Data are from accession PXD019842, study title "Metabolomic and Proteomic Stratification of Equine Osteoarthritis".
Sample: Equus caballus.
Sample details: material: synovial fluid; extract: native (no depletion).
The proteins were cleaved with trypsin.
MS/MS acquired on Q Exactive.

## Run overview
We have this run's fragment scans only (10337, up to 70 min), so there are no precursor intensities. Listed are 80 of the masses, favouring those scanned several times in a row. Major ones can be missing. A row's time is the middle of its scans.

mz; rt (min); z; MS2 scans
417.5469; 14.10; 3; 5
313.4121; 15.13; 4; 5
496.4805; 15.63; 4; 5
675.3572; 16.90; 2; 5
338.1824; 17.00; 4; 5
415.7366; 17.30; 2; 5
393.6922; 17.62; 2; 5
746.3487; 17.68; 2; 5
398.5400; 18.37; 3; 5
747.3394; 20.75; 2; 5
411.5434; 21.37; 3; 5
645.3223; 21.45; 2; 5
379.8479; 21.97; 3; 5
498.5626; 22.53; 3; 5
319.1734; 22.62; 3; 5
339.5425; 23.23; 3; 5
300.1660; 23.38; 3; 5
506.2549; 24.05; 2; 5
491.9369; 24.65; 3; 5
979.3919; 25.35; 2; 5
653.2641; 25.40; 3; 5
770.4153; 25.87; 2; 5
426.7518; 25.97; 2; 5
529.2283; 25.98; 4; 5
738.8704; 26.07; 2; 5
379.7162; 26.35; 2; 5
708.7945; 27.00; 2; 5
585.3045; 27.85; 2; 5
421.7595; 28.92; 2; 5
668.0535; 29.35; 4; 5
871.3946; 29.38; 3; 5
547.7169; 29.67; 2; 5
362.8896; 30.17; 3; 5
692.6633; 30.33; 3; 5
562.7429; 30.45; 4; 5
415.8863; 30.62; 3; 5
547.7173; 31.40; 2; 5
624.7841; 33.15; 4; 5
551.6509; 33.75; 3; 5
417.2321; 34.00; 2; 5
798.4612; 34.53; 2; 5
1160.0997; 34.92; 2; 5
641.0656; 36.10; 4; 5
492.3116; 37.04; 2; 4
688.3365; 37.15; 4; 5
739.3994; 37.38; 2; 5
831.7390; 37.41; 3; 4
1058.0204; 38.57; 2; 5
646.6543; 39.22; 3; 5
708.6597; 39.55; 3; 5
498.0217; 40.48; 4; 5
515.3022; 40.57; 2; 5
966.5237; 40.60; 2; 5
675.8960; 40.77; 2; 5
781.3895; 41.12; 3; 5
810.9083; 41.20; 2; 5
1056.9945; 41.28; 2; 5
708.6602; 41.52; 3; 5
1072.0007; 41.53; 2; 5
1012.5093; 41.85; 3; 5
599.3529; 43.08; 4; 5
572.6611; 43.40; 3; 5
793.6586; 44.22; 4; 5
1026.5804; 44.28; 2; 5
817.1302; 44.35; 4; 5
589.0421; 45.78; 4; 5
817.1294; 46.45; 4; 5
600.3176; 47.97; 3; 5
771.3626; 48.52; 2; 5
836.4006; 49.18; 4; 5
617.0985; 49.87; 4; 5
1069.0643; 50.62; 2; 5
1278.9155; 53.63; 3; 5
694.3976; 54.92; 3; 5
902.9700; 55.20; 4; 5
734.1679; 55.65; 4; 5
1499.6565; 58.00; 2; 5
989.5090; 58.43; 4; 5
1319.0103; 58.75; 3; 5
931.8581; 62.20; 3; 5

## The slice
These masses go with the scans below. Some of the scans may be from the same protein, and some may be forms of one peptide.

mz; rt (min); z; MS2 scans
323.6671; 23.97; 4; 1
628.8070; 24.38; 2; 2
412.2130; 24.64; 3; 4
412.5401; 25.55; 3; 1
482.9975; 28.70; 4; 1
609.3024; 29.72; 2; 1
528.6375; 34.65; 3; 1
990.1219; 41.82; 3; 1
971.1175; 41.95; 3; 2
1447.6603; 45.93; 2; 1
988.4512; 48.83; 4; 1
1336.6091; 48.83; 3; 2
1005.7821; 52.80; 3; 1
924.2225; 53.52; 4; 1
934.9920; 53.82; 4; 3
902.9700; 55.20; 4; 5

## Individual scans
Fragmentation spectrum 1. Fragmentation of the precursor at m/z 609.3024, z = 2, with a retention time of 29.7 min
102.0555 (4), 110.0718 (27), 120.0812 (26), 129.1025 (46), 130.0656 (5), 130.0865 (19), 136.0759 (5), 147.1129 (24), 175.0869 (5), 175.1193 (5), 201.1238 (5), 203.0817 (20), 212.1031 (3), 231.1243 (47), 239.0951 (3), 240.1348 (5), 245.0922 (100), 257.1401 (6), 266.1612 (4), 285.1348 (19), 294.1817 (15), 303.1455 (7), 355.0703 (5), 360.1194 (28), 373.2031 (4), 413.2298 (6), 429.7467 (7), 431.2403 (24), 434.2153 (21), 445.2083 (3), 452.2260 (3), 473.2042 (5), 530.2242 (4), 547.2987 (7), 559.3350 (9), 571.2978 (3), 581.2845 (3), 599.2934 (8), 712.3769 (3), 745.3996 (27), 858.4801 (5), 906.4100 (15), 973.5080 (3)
Peak annotations: y1 +K (147.1129), y2 +F (294.1817), y3 +H (431.2403), y4 +K (559.3350), y6 +GE (745.3996), y6²⁺ (373.2031), y7 +L (858.4801), y7²⁺ (429.7467), y8 +D (973.5080), b2 +FN(-nh3) (245.0922), b3 +D (360.1194), b4 +L (473.2042), b5 +G (530.2242), y1-H2O (129.1025), y1-NH3 (130.0865), y3-H2O (413.2298), b8-H2O (906.4100), a4 (445.2083), int. HF-CO (257.1401), int. KH (266.1612), int. HF (285.1348), int. GEKH (452.2260), immonium E (102.0555), immonium H (110.0718), immonium F (120.0812)
Likeliest peptide: FN(-nh3)DLGEKHFK (more likely than not, 75%); or none of these (less likely, 25%)
From: Albumin (ALB, P35747), if the peptide is right

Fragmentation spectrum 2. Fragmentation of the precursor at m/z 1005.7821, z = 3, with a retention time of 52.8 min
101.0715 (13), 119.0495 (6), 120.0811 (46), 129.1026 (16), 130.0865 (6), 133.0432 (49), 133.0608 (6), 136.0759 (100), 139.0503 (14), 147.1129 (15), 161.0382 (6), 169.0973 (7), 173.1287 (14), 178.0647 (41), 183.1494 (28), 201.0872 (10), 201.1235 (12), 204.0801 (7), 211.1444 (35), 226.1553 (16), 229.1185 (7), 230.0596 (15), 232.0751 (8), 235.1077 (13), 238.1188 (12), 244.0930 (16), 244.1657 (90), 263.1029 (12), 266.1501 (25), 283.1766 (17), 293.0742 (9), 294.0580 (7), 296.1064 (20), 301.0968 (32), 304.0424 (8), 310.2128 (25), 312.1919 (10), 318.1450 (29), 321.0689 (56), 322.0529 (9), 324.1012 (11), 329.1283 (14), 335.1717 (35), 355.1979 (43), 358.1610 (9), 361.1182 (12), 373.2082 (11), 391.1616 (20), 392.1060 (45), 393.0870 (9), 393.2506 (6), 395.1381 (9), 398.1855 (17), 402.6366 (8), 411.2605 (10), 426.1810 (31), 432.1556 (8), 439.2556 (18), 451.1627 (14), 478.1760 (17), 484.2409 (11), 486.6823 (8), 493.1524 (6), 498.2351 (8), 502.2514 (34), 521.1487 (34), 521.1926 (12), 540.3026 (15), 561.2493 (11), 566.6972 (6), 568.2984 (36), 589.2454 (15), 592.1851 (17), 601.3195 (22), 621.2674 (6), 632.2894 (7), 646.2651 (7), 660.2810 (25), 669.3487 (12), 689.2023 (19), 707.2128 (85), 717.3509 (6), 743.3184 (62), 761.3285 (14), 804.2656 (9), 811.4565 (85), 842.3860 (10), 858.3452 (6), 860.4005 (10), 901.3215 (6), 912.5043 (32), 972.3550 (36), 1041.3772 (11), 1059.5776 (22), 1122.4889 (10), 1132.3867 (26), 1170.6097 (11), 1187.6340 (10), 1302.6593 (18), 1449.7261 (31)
Peak annotations: y1 +K (147.1129), y2 +P (244.1657), y3 +E (373.2082), y4 +E (502.2514), y5 +V (601.3195), y7 +PL (811.4565), y8 +T (912.5043), y9 +F (1059.5776), y10 +Q (1187.6340), y11 +D (1302.6593), y12 +F (1449.7261), b2 +C(cam)C(cam) (321.0689), b3 +A (392.1060), b4 +E (521.1487), b5 +A (592.1851), b6 +D (707.2128), b7 +P (804.2656), b8 +P (901.3215), b9 +A (972.3550), b10 +C(cam) (1132.3867), y1-H2O (129.1026), y1-NH3 (130.0865), y2-H2O (226.1553), y3-H2O (355.1979), y4-H2O (484.2409), y10-NH3 (1170.6097), b6-H2O (689.2023), a1 (133.0432), a2 (293.0742), a4 (493.1524), int. PA (169.0973), int. TV-CO (173.1287), int. PL-CO (183.1494), int. AE (201.0872), int. TV (201.1235), int. C(cam)A-CO (204.0801), int. PL (211.1444), int. VE (229.1185), int. C(cam)A (232.0751), int. YA (235.1077), int. DQ (244.0930), int. FD (263.1029), int. PPA (266.1501), int. C(cam)Y-CO (296.1064), int. PLV (310.2128), int. TPL (312.1919), int. C(cam)Y (324.1012), int. PAC(cam) (329.1283), int. VEE (358.1610), int. C(cam)AE (361.1182), int. FDQ (391.1616), int. AC(cam)Y (395.1381), int. TPLV (411.2605), int. PPAC(cam) (426.1810), int. C(cam)AEA (432.1556), int. PLVE (439.2556), int. PLVEE (568.2984), int. PPAC(cam)Y (589.2454), int. PPAC(cam)YA (660.2810), immonium Q (101.0715), immonium F (120.0811), immonium Y (136.0759)
Likeliest peptide: C(cam)C(cam)AEADPPAC(cam)YATVFDQFTPLVEEPK (almost certain, 99%)
From: a variant or close relative of Albumin (ALB, P35747)

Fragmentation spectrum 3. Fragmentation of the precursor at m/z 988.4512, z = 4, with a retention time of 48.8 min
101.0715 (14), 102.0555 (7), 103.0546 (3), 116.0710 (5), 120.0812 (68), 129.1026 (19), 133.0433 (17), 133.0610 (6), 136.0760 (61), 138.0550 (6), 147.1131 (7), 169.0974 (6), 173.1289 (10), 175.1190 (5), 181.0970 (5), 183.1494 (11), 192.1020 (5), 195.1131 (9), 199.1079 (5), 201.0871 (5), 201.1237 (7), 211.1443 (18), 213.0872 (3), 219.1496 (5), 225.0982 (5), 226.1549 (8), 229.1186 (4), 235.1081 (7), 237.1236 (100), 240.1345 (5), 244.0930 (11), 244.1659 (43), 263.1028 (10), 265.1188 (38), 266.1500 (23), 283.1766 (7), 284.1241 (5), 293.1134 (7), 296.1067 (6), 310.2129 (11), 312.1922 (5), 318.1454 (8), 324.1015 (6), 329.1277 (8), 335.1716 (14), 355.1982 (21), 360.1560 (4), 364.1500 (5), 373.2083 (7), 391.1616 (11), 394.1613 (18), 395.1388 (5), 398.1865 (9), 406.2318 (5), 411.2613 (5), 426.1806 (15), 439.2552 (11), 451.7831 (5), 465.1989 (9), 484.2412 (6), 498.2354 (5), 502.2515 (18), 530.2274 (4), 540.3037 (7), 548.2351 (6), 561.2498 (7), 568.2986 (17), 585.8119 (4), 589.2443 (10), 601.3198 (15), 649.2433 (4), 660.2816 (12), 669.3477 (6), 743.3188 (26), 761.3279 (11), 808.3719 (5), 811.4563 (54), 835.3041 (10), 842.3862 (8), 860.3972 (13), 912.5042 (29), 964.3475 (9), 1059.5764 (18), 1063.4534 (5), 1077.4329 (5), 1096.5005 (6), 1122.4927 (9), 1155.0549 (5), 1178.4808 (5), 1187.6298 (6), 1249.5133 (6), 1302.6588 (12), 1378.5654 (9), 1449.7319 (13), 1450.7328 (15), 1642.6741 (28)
Against scan 2, this peptide measures about 935.45 Da heavier. Recurring here: scan 2's y4, y5, y7, y8, y9, y10, y11 and y12. Shifted by that mass: that scan's b6 to 1642.6741 (b14 here).
Peak annotations: y1 +K (147.1131), y2 +P (244.1659), y3 +E (373.2083), y4 +E (502.2515), y5 +V (601.3198), y7 +PL (811.4563), y7²⁺ (406.2318), y8 +T (912.5042), y9 +F (1059.5764), y10 +Q (1187.6298), y11 +D (1302.6588), y12 +F (1449.7319), y20²⁺ (1155.0549), b2 +TY (265.1188), b3 +E (394.1613), b4 +A (465.1989), b7 +TLE (808.3719), b9 +KC(cam) (1096.5005), b14 (1642.6741), y1-H2O (129.1026), y2-H2O (226.1549), y3-H2O (355.1982), y4-H2O (484.2412), y10-NH3²⁺ (585.8119), b5-H2O (548.2351), a2 (237.1236), int. PA (169.0974), int. TV-CO (173.1289), int. TP-H2O (181.0970), int. PL-CO (183.1494), int. PP (195.1131), int. TP (199.1079), int. EA (201.0871), int. TV (201.1237), int. PL (211.1443), int. DP (213.0872), int. VE (229.1186), int. YA (235.1081), int. DQ (244.0930), int. FD (263.1028), int. PPA (266.1500), int. ADP (284.1241), int. YE (293.1134), int. C(cam)Y-CO (296.1067), int. PLV (310.2129), int. TPL (312.1922), int. C(cam)Y (324.1015), int. PAC(cam) (329.1277), int. YEA (364.1500), int. FDQ (391.1616), int. AC(cam)Y (395.1388), int. TPLV (411.2613), int. PPAC(cam) (426.1806), int. PLVE (439.2552), int. PLVEE (568.2986), int. PPAC(cam)Y (589.2443), int. PPAC(cam)YA (660.2816), immonium Q (101.0715), immonium E (102.0555), immonium F (120.0812), immonium C(cam) (133.0433), immonium Y (136.0760), y12 isotope (1450.7328)
Likeliest peptide: TYEATLEKC(cam)C(cam)AEADPPAC(cam)YATVFDQFTPLVEEPK (almost certain, 99%)
From: a variant or close relative of Albumin (ALB, P35747)

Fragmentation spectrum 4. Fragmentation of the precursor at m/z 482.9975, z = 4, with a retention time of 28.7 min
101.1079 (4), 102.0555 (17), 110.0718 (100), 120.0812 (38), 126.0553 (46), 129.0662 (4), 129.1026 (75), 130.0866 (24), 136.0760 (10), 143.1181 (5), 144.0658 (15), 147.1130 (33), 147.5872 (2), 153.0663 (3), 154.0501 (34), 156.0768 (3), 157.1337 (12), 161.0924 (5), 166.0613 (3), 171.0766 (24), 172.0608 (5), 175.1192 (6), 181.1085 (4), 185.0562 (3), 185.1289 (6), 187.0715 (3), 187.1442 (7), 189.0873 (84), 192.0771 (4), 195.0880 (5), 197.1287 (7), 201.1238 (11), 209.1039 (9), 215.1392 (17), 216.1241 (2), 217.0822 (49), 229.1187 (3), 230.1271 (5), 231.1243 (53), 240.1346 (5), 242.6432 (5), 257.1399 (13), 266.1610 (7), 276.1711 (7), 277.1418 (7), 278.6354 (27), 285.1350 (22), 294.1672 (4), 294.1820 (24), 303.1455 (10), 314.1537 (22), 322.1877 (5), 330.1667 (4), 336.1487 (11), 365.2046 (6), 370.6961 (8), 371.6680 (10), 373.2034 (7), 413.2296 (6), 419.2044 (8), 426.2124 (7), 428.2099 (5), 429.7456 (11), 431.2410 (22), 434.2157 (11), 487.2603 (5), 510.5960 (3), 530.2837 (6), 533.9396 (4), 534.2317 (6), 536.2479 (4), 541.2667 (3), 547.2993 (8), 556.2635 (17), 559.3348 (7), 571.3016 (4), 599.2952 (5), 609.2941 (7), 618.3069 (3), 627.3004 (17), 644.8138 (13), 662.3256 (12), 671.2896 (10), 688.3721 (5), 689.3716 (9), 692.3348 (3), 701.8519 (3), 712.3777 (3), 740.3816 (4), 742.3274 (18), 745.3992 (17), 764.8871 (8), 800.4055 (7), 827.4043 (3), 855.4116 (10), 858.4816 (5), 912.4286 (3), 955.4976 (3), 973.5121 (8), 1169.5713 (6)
Peak annotations: y1 +K (147.1130), y2 +F (294.1820), y3 +H (431.2410), y3²⁺ (216.1241), y4 +K (559.3348), y5 +E (688.3721), y6 +G (745.3992), y6²⁺ (373.2034), y7 +L (858.4816), y7²⁺ (429.7456), y8 +D (973.5121), y8²⁺ (487.2603), y10²⁺ +FN(deam) (618.3069), y12²⁺ +HR (764.8871), y13²⁺ +A (800.4055), y13³⁺ (533.9396), b2 +SE (217.0822), b3 +I (330.1667), b9²⁺ (536.2479), y1-H2O (129.1026), y1-NH3 (130.0866), y2-H2O (276.1711), y3-H2O (413.2296), y8-H2O (955.4976), a2 (189.0873), int. IAH (322.1877), int. AHR (365.2046), int. RFN(deam) (419.2044), int. RFN(deam)D (534.2317), int. HRFN(deam) (556.2635), immonium K (101.1079), immonium E (102.0555), immonium H (110.0718), immonium F (120.0812)
Likeliest peptide: SEIAHRFN(deam)DLGEKHFK (highly likely, 95%)
From: Albumin (ALB, P35747)

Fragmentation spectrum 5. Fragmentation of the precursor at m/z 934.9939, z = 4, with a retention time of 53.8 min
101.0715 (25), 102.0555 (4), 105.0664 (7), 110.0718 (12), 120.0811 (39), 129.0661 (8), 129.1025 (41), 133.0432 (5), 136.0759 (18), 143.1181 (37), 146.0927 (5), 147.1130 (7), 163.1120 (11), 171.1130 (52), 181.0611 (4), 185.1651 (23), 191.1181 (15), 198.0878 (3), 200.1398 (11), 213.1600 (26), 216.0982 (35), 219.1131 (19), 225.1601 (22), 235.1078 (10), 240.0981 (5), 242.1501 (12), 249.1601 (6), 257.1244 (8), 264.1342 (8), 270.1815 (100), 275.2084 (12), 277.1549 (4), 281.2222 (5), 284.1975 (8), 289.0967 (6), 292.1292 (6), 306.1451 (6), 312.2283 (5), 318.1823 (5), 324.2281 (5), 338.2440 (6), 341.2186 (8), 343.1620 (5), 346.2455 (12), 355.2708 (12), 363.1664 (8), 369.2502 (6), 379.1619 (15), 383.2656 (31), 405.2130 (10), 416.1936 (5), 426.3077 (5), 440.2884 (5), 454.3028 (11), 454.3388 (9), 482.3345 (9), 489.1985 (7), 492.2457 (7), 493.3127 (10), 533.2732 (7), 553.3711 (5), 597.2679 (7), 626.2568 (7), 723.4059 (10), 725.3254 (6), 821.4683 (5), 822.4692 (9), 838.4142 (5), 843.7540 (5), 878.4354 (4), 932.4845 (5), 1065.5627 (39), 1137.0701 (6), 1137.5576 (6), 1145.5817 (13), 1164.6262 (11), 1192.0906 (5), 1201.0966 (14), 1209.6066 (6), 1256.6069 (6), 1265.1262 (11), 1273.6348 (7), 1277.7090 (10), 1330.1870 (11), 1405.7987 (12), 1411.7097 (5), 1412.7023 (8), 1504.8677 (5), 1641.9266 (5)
Peak annotations: y1 +K (147.1130), y2 +K (275.2084), y3 +A (346.2455), y4 +F (493.3127), y6 +TE (723.4059), y7 +V (822.4692), y9 +NE (1065.5627), y10 +V (1164.6262), y11 +L (1277.7090), y12 +K (1405.7987), y13 +V (1504.8677), y14 +H (1641.9266), y14²⁺ (821.4683), y19²⁺ (1145.5817), y20²⁺ +Q (1209.6066), y21²⁺ +Q (1273.6348), y22²⁺ +L (1330.1870), y23²⁺ +Y (1411.7097), b2 +GL (171.1130), b3 +V (270.1815), b4 +L (383.2656), b5 +V (482.3345), b6 +A (553.3711), y1-H2O (129.1025), y19-NH3²⁺ (1137.0701), y20-NH3²⁺ (1201.0966), y21-NH3²⁺ (1265.1262), a2 (143.1181), a4 (355.2708), a5 (454.3388), int. LV-CO (185.1651), int. AF-CO (191.1181), int. SQ-H2O (198.0878), int. AK (200.1398), int. LV (213.1600), int. SQ (216.0982), int. AF (219.1131), int. FS (235.1078), int. LQ (242.1501), int. YL-CO (249.1601), int. QQ (257.1244), int. QY-CO (264.1342), int. YL (277.1549), int. LVA (284.1975), int. QC(cam) (289.0967), int. QY (292.1292), int. AFS (306.1451), int. VLV (312.2283), int. VAF (318.1823), int. VNE (343.1620), int. FSQ (363.1664), int. SQY (379.1619), int. QYL (405.2130), int. PFED (489.1985), int. SQYL (492.2457), int. QYLQ (533.2732), int. PFEDH (626.2568), int. PFEDHV (725.3254), immonium Q (101.0715), immonium E (102.0555), immonium H (110.0718), immonium F (120.0811), immonium C(cam) (133.0432), immonium Y (136.0759)
Likeliest peptide: GLVLVAFSQYLQQC(cam)PFEDHVKLVNEVTEFAKK (almost certain, 99%)
From: Albumin (ALB, P35747)

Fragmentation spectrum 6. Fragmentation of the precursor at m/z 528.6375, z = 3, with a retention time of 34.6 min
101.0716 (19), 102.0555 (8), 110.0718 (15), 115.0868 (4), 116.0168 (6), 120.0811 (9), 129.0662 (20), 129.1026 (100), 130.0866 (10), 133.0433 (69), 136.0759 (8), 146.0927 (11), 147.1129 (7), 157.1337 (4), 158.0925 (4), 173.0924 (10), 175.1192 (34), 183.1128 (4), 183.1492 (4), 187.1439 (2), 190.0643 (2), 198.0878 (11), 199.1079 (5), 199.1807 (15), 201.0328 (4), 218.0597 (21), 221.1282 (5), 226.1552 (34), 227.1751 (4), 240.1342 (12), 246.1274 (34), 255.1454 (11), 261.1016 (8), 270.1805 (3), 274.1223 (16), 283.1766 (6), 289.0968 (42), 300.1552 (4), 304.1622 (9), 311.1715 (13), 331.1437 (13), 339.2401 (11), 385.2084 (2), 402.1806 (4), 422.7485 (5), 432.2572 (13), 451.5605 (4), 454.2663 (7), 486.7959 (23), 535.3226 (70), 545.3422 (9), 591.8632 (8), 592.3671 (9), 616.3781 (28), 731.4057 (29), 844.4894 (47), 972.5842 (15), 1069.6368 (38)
Peak annotations: y1 +R (175.1192), y2 +E (304.1622), y3 +K (432.2572), y4 +L (545.3422), y5 +A (616.3781), y6 +D (731.4057), y7 +L (844.4894), y7²⁺ (422.7485), y8 +K (972.5842), y8²⁺ (486.7959), y9 +P (1069.6368), y9²⁺ (535.3226), y10²⁺ +I (591.8632), b2 +AG (129.0662), b3 +C(cam) (289.0968), b4 +L (402.1806), y1-NH3 (158.0925), a2 (101.0716), a3 (261.1016), int. GC(cam)-CO (190.0643), int. LI-CO (199.1807), int. GC(cam) (218.0597), int. PK (226.1552), int. LI (227.1751), int. C(cam)L-CO (246.1274), int. C(cam)L (274.1223), int. LDA (300.1552), int. GC(cam)L (331.1437), int. IPK (339.2401), int. PKLD (454.2663), immonium E (102.0555), immonium C(cam) (133.0433), y10²⁺ isotope (592.3671)
Likeliest peptide: AGC(cam)LIPKLDALKER (almost certain, 99%)
From: a variant or close relative of Albumin (ALB, P35747)

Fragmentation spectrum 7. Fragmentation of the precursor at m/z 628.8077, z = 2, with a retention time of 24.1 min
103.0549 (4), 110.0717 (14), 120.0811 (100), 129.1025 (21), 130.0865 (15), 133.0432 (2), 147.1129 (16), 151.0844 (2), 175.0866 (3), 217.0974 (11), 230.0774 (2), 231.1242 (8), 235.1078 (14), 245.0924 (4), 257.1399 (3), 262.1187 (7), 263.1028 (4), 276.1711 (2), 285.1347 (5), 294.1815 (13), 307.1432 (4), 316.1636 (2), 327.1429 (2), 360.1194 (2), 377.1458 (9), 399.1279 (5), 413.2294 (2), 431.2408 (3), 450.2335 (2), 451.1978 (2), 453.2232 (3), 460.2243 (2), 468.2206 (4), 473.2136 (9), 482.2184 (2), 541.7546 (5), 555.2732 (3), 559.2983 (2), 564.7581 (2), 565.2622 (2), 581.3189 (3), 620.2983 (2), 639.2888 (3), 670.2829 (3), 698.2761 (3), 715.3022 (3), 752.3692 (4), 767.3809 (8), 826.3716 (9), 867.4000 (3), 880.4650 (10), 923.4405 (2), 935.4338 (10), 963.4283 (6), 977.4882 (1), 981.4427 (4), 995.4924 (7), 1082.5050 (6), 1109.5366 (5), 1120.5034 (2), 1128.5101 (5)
Against scan 4, the neutral mass is about 672.36 Da lighter. The peaks in common include scan 4's y1, y2 and y3.
Peak annotations: y1 +K (147.1129), y2 +F (294.1815), y3 +H (431.2408), y6 +GE(na)K (767.3809), y7 +L (880.4650), y8 +D (995.4924), y9 +N (1109.5366), y9²⁺ (555.2732), b2 +FN (262.1187), b3 +D (377.1458), b6 +LGE(na) (698.2761), b7 +K (826.3716), b8 +H (963.4283), b8²⁺ (482.2184), y1-H2O (129.1025), y1-NH3 (130.0865), y2-H2O (276.1711), y3-H2O (413.2294), y8-H2O (977.4882), b2-NH3 (245.0924), b3-NH3 (360.1194), b8-H2O²⁺ (473.2136), a6 (670.2829), a8 (935.4338), p-NH3²⁺ (620.2983), int. ND (230.0774), int. HF-CO (257.1399), int. HF (285.1347), int. LGE(na)K (450.2335), immonium H (110.0717), immonium F (120.0811)
Likeliest peptide: FNDLGEKHFK, carrying a sodium ion in place of a proton (+21.982 Da) at an undetermined site (highly likely, 90%)
From: Albumin (ALB, P35747)

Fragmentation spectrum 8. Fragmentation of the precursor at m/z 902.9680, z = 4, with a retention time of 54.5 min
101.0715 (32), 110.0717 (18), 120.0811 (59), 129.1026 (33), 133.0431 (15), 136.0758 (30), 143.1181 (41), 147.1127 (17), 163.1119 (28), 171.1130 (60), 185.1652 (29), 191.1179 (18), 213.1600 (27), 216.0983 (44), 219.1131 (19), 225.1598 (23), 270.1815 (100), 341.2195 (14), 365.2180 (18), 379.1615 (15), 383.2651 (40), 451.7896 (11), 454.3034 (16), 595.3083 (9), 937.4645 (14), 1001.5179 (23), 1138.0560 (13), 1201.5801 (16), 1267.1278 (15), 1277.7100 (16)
Against scan 5, the neutral mass is about 128.10 Da lighter. The peaks in common include scan 5's b2, b3, b4 and y1. Shifted by that mass: that scan's y4 to 365.2180 (y3 here), y6 to 595.3083 (y5 here), y9 to 937.4645 (y8 here), y12 to 1277.7100 (y11 here).
Peak annotations: y1 +K (147.1127), y3 +FA (365.2180), y5 +TE (595.3083), y8 +NEV (937.4645), y11 +KLV (1277.7100), y17²⁺ (1001.5179), b2 +GL (171.1130), b3 +V (270.1815), b4 +L (383.2651), y1-H2O (129.1026), a2 (143.1181), int. LV-CO (185.1652), int. AF-CO (191.1179), int. LV (213.1600), int. SQ (216.0983), int. AF (219.1131), int. SQY (379.1615), immonium Q (101.0715), immonium H (110.0717), immonium F (120.0811), immonium C(cam) (133.0431), immonium Y (136.0758)
Likeliest peptide: GLVLVAFSQYLQQC(cam)PFEDHVKLVNEVTEFAK (highly likely, 90%)
From: Albumin (ALB, P35747)

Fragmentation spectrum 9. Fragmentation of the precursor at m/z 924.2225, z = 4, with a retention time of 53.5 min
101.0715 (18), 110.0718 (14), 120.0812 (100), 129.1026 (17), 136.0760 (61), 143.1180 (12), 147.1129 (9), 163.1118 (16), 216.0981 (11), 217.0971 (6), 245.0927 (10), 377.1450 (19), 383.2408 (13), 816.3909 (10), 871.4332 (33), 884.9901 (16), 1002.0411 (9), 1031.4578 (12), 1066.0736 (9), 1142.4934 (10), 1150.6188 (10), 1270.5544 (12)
Peak annotations: y1 +K (147.1129), y3 +HV (383.2408), y7 (871.4332), y8 +C(cam) (1031.4578), b3 +FND (377.1450), b16²⁺ (884.9901), b18²⁺ +FS (1002.0411), b19²⁺ +Q (1066.0736), y1-H2O (129.1026), y9-NH3 (1142.4934), y10-NH3 (1270.5544), b2-NH3 (245.0927), int. SQ (216.0981), immonium Q (101.0715), immonium H (110.0718), immonium F (120.0812), immonium Y (136.0760)
Likeliest peptide: FNDLGEKHFKGLVLVAFSQYLQQC(cam)PFEDHVK (highly likely, 90%)
From: Albumin (ALB, P35747)

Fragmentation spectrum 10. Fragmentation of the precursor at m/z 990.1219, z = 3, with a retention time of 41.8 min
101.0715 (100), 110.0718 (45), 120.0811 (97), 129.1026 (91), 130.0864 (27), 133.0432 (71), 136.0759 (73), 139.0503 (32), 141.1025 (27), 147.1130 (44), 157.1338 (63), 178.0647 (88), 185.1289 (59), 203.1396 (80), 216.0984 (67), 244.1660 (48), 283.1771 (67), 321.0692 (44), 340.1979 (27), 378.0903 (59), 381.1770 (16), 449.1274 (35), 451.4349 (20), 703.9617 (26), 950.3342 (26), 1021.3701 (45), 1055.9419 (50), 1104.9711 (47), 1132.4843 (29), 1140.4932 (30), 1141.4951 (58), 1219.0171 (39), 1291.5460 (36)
Peak annotations: y2 +LA (203.1396), b2 +C(cam)C(cam) (321.0692), b3 +G (378.0903), b4 +A (449.1274), b8 (950.3342), b9 +A (1021.3701), b19²⁺ (1104.9711), b20²⁺ +A (1140.4932), b23²⁺ +SSQ (1291.5460), y2-H2O (185.1289), b22-NH3²⁺ (1219.0171), a1 (133.0432), int. GPK(cam) (340.1979), immonium Q (101.0715), immonium F (120.0811)
Likeliest peptide: C(cam)C(cam)GAEDKEAC(cam)FAEEGPK(cam)LVASSQLALA (less likely, 15%); or C(cam)C(cam)GAEDKEAC(cam)FAE(cam)EGPKLVASSQLALA (less likely, 10%); or C(cam)C(cam)GAEDKEAC(cam)FAEE(cam)GPKLVASSQLALA (less likely, 10%); or none of these (more likely than not, 65%)
Positional isomers that this scan does not fully resolve.
From: a variant or close relative of Albumin (ALB, P35747), if the peptide is right

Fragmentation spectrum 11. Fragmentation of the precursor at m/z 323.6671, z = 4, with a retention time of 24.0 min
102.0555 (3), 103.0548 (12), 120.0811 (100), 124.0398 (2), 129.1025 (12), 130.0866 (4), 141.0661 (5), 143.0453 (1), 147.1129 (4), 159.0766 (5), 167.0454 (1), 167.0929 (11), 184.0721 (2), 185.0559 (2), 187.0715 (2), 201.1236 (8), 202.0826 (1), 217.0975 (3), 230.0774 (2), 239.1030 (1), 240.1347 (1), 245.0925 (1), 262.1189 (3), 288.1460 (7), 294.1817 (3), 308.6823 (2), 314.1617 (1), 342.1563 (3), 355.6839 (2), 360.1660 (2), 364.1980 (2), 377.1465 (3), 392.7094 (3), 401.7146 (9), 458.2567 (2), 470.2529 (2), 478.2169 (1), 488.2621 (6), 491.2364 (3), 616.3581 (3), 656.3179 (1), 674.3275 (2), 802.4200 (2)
Compared with scan 7, this peptide measures about 35.04 Da heavier. The peaks in common include scan 7's b2, b3, y1 and y2. Shifted by that mass: scan 7's y6 to 802.4200.
Peak annotations: y1 +K (147.1129), y2 +F (294.1817), y3 +H(cam) (488.2621), y4 +K (616.3581), y4²⁺ (308.6823), y6 +GE (802.4200), y6²⁺ (401.7146), y7²⁺ +L (458.2567), b2 +FN (262.1189), b3 +D (377.1465), y1-H2O (129.1025), y1-NH3 (130.0866), y3-H2O (470.2529), y5-H2O²⁺ (364.1980), y6-H2O²⁺ (392.7094), b2-NH3 (245.0925), int. GE-CO (159.0766), int. GE (187.0715), int. ND-CO (202.0826), int. ND (230.0774), int. H(cam)F-CO (314.1617), int. H(cam)F (342.1563), immonium E (102.0555), immonium F (120.0811)
Likeliest peptide: FNDLGEKH(cam)FK (more likely than not, 75%); or none of these (less likely, 25%)
From: Albumin (ALB, P35747), if the peptide is right

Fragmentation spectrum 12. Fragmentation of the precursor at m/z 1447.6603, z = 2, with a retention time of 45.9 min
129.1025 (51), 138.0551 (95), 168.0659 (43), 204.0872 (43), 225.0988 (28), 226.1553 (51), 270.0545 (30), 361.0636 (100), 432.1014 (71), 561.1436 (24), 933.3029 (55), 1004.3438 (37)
Peak annotations: b3 +C(pyrocam)C(cam)G (361.0636), b4 +A (432.1014), b5 +E (561.1436), b8 +DKE (933.3029), b9 +A (1004.3438), int. PK (226.1553)
Likeliest peptide: C(pyrocam)C(cam)GAEDKEAC(cam)FAEEGPKLVASSQLALA (about even, 40%); or none of these (about even, 60%)
From: a variant or close relative of Albumin (ALB, P35747), if the peptide is right

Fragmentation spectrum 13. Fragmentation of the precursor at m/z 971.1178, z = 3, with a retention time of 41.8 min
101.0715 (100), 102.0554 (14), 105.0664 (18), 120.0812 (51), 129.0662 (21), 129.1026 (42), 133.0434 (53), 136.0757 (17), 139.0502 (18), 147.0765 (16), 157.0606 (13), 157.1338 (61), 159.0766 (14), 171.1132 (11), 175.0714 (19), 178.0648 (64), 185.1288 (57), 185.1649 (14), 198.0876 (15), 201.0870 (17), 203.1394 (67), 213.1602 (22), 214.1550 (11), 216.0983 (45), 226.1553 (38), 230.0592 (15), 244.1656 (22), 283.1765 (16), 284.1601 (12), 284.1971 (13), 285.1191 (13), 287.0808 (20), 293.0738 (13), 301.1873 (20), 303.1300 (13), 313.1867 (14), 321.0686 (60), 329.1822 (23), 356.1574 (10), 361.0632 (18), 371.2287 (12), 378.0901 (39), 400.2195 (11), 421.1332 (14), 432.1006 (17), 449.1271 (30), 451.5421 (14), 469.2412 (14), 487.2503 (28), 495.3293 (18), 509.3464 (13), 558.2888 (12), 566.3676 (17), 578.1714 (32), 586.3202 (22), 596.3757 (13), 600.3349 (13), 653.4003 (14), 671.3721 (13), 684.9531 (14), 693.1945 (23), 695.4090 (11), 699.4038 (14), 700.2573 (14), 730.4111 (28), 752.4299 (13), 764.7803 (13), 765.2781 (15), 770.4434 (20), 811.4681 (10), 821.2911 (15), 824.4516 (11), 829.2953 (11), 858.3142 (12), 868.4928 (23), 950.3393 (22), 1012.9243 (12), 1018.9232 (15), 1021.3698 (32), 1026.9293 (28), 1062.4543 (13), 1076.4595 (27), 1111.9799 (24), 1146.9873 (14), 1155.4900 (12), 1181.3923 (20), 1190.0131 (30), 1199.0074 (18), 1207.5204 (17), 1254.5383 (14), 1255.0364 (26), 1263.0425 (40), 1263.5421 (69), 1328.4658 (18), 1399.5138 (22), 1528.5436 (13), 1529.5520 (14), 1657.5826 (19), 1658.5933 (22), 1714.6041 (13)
Peak annotations: y2 +LA (203.1394), b2 +C(cam)C(cam) (321.0686), b3 +G (378.0901), b4 +A (449.1271), b5 +E (578.1714), b6 +D (693.1945), b7 +K (821.2911), b8 +E (950.3393), b9 +A (1021.3698), b10 +C(cam) (1181.3923), b11 +F (1328.4658), b12 +A (1399.5138), b12²⁺ (700.2573), b13 +E (1528.5436), b13²⁺ (764.7803), b14 +E (1657.5826), b14²⁺ (829.2953), b15 +G (1714.6041), b18²⁺ +PKL (1026.9293), b19²⁺ +V (1076.4595), b20²⁺ +A (1111.9799), b21²⁺ +S (1155.4900), b22²⁺ +S (1199.0074), b23²⁺ +Q (1263.0425), y2-H2O (185.1288), y7-H2O (671.3721), b21-NH3²⁺ (1146.9873), b22-H2O²⁺ (1190.0131), b23-NH3²⁺ (1254.5383), a1 (133.0434), a2 (293.0738), a4 (421.1332), int. GPK (283.1765), int. LVA (284.1971), int. SSQ-H2O (285.1191), int. SSQ (303.1300), int. QLA (313.1867), int. KEA (329.1822), int. LVAS (371.2287), int. SQLA (400.2195), int. PKLVA (509.3464), int. PKLVAS (596.3757), immonium Q (101.0715), immonium E (102.0554), immonium F (120.0812), b13²⁺ isotope (765.2781), b23-NH3²⁺ isotope (1255.0364), b23²⁺ isotope (1263.5421), b13 isotope (1529.5520), b14 isotope (1658.5933)
Likeliest peptide: C(cam)C(cam)GAEDKEAC(cam)FAEEGPKLVASSQLALA (almost certain, 99%)
From: a variant or close relative of Albumin (ALB, P35747)

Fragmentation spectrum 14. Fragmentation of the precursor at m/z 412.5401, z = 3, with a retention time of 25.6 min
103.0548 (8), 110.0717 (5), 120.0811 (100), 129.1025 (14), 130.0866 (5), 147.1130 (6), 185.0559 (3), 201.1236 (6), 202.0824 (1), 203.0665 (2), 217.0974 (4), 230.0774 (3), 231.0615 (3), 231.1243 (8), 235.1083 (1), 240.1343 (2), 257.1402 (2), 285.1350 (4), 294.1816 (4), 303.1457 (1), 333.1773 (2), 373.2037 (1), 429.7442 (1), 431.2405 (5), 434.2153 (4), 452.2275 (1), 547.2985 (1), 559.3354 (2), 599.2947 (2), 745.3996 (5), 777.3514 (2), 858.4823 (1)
Against scan 4, this peptide measures about 693.36 Da lighter. Shared peaks include that scan's y1, y2, y3, y4, y6, y6²⁺, y7 and y7²⁺.
Peak annotations: y1 +K (147.1130), y2 +F (294.1816), y3 +H (431.2405), y4 +K (559.3354), y6 +GE (745.3996), y6²⁺ (373.2037), y7 +L (858.4823), y7²⁺ (429.7442), y1-H2O (129.1025), y1-NH3 (130.0866), a2 (235.1083), int. N(deam)D-CO (203.0665), int. N(deam)D (231.0615), int. HF-CO (257.1402), int. HF (285.1350), int. GEKH (452.2275), immonium H (110.0717), immonium F (120.0811)
Likeliest peptide: FN(deam)DLGEKHFK (highly likely, 95%)
From: Albumin (ALB, P35747)

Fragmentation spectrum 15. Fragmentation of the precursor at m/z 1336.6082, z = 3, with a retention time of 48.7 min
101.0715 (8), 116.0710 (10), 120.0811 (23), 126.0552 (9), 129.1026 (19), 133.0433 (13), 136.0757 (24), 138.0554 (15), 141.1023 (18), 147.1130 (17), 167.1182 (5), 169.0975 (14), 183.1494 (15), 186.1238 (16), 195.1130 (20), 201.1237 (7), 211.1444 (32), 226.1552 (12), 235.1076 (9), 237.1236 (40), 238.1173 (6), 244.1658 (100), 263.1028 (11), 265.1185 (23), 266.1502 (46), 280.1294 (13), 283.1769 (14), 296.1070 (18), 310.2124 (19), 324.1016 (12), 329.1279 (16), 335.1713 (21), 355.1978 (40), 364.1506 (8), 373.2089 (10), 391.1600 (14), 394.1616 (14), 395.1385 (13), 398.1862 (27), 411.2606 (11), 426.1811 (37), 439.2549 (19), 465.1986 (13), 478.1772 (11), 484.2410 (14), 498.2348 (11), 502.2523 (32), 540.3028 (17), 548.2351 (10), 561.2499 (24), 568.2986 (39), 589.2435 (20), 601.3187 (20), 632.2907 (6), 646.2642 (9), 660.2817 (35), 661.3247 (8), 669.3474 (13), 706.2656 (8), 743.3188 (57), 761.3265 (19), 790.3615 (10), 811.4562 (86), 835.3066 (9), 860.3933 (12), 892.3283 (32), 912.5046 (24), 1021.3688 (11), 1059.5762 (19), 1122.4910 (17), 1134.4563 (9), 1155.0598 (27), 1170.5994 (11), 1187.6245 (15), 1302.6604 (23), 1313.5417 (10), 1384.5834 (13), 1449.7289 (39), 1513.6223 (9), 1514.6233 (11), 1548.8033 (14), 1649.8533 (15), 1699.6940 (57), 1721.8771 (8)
Compared with scan 3, this peptide measures about 57.03 Da heavier. Shared peaks include scan 3's y5, y7, y8, y9, y10, y11, y12 and y20²⁺. Shifted by that mass: that scan's b14 to 1699.6940.
Peak annotations: y1 +K (147.1130), y2 +P (244.1658), y3 +E (373.2089), y4 +E (502.2523), y5 +V (601.3187), y7 +PL (811.4562), y8 +T (912.5046), y9 +F (1059.5762), y10 +Q (1187.6245), y11 +D (1302.6604), y12 +F (1449.7289), y13 +V (1548.8033), y14 +T (1649.8533), y20²⁺ (1155.0598), b2 +TY (265.1185), b3 +E (394.1616), b4 +A (465.1986), b10 (1313.5417), b11 +A (1384.5834), b12 +E (1513.6223), b14 +AD (1699.6940), y1-H2O (129.1026), y2-H2O (226.1552), y3-H2O (355.1978), y4-H2O (484.2410), y10-NH3 (1170.5994), b5-H2O (548.2351), b6-H2O (661.3247), b7-H2O (790.3615), a2 (237.1236), int. PA-CO (141.1023), int. PP-CO (167.1182), int. PA (169.0975), int. PL-CO (183.1494), int. PP (195.1130), int. TV (201.1237), int. PL (211.1444), int. YA (235.1076), int. FD (263.1028), int. PPA (266.1502), int. C(cam)Y-CO (296.1070), int. PLV (310.2124), int. C(cam)Y (324.1016), int. PAC(cam) (329.1279), int. YEA (364.1506), int. FDQ (391.1600), int. AC(cam)Y (395.1385), int. TPLV (411.2606), int. PPAC(cam) (426.1811), int. PLVE (439.2549), int. PLVEE (568.2986), int. PPAC(cam)Y (589.2435), int. PPAC(cam)YA (660.2817), immonium Q (101.0715), immonium F (120.0811), immonium C(cam) (133.0433), immonium Y (136.0757), b12 isotope (1514.6233)
Likeliest peptide: TYEATLEK(cam)C(cam)C(cam)AEADPPAC(cam)YATVFDQFTPLVEEPK (more likely than not, 70%); or TYEATLE(cam)KC(cam)C(cam)AEADPPAC(cam)YATVFDQFTPLVEEPK (less likely, 5%); or none of these (less likely, 25%)
Positional isomers that this scan does not fully resolve.
From: a variant or close relative of Albumin (ALB, P35747), if the peptide is right

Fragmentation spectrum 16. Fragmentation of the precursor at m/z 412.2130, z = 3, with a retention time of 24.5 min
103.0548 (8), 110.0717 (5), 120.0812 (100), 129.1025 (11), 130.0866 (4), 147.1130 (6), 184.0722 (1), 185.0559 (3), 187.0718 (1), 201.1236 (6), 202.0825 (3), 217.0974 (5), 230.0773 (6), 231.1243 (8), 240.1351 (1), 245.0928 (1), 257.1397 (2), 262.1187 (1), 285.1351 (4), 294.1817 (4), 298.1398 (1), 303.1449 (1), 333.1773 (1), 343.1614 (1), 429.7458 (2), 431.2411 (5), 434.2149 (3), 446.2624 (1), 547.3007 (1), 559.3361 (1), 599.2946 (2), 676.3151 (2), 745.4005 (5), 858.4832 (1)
Relative to scan 14, this peptide measures about 0.98 Da lighter. Recurring here: scan 14's y1, y2, y3, y4, y6, y7 and y7²⁺.
Peak annotations: y1 +K (147.1130), y2 +F (294.1817), y3 +H (431.2411), y4 +K (559.3361), y6 +GE (745.4005), y7 +L (858.4832), y7²⁺ (429.7458), b2 +FN (262.1187), y1-H2O (129.1025), y1-NH3 (130.0866), b2-NH3 (245.0928), int. GE (187.0718), int. ND-CO (202.0825), int. ND (230.0773), int. HF-CO (257.1397), int. HF (285.1351), int. NDL (343.1614), immonium H (110.0717), immonium F (120.0812)
Likeliest peptide: FNDLGEKHFK (almost certain, 99%)
From: Albumin (ALB, P35747)

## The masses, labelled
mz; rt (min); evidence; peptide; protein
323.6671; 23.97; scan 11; FNDLGEKH(cam)FK (uncertain); ALB, if the peptide is right
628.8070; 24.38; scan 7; FNDLGEKHFK with a sodium ion in place of a proton (+21.982 Da); the site is not settled; ALB
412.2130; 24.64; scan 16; FNDLGEKHFK; ALB
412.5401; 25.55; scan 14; FN(deam)DLGEKHFK; ALB
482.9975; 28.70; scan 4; SEIAHRFN(deam)DLGEKHFK; ALB
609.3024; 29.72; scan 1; FN(-nh3)DLGEKHFK (uncertain); ALB, if the peptide is right
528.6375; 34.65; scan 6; AGC(cam)LIPKLDALKER; a variant or close relative of ALB
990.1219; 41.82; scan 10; C(cam)C(cam)GAEDKEAC(cam)FAEEGPK(cam)LVASSQLALA (only a guess); a variant or close relative of ALB, if the peptide is right
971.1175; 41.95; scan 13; C(cam)C(cam)GAEDKEAC(cam)FAEEGPKLVASSQLALA; a variant or close relative of ALB
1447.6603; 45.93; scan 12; C(pyrocam)C(cam)GAEDKEAC(cam)FAEEGPKLVASSQLALA (only a guess); a variant or close relative of ALB, if the peptide is right
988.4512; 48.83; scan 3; TYEATLEKC(cam)C(cam)AEADPPAC(cam)YATVFDQFTPLVEEPK; a variant or close relative of ALB
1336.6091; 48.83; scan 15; TYEATLEK(cam)C(cam)C(cam)AEADPPAC(cam)YATVFDQFTPLVEEPK (uncertain); a variant or close relative of ALB, if the peptide is right
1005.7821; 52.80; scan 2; C(cam)C(cam)AEADPPAC(cam)YATVFDQFTPLVEEPK; a variant or close relative of ALB
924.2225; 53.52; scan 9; FNDLGEKHFKGLVLVAFSQYLQQC(cam)PFEDHVK; ALB
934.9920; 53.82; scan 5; GLVLVAFSQYLQQC(cam)PFEDHVKLVNEVTEFAKK; ALB
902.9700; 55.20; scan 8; GLVLVAFSQYLQQC(cam)PFEDHVKLVNEVTEFAK; ALB

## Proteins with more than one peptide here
- Scans 2, 3, 4, 5, 6, 7, 8, 9, 13, 14 and 16: 9 peptides of Albumin (ALB, P35747) or of its close relatives. Scans 1, 10, 11, 12 and 15 may belong here too.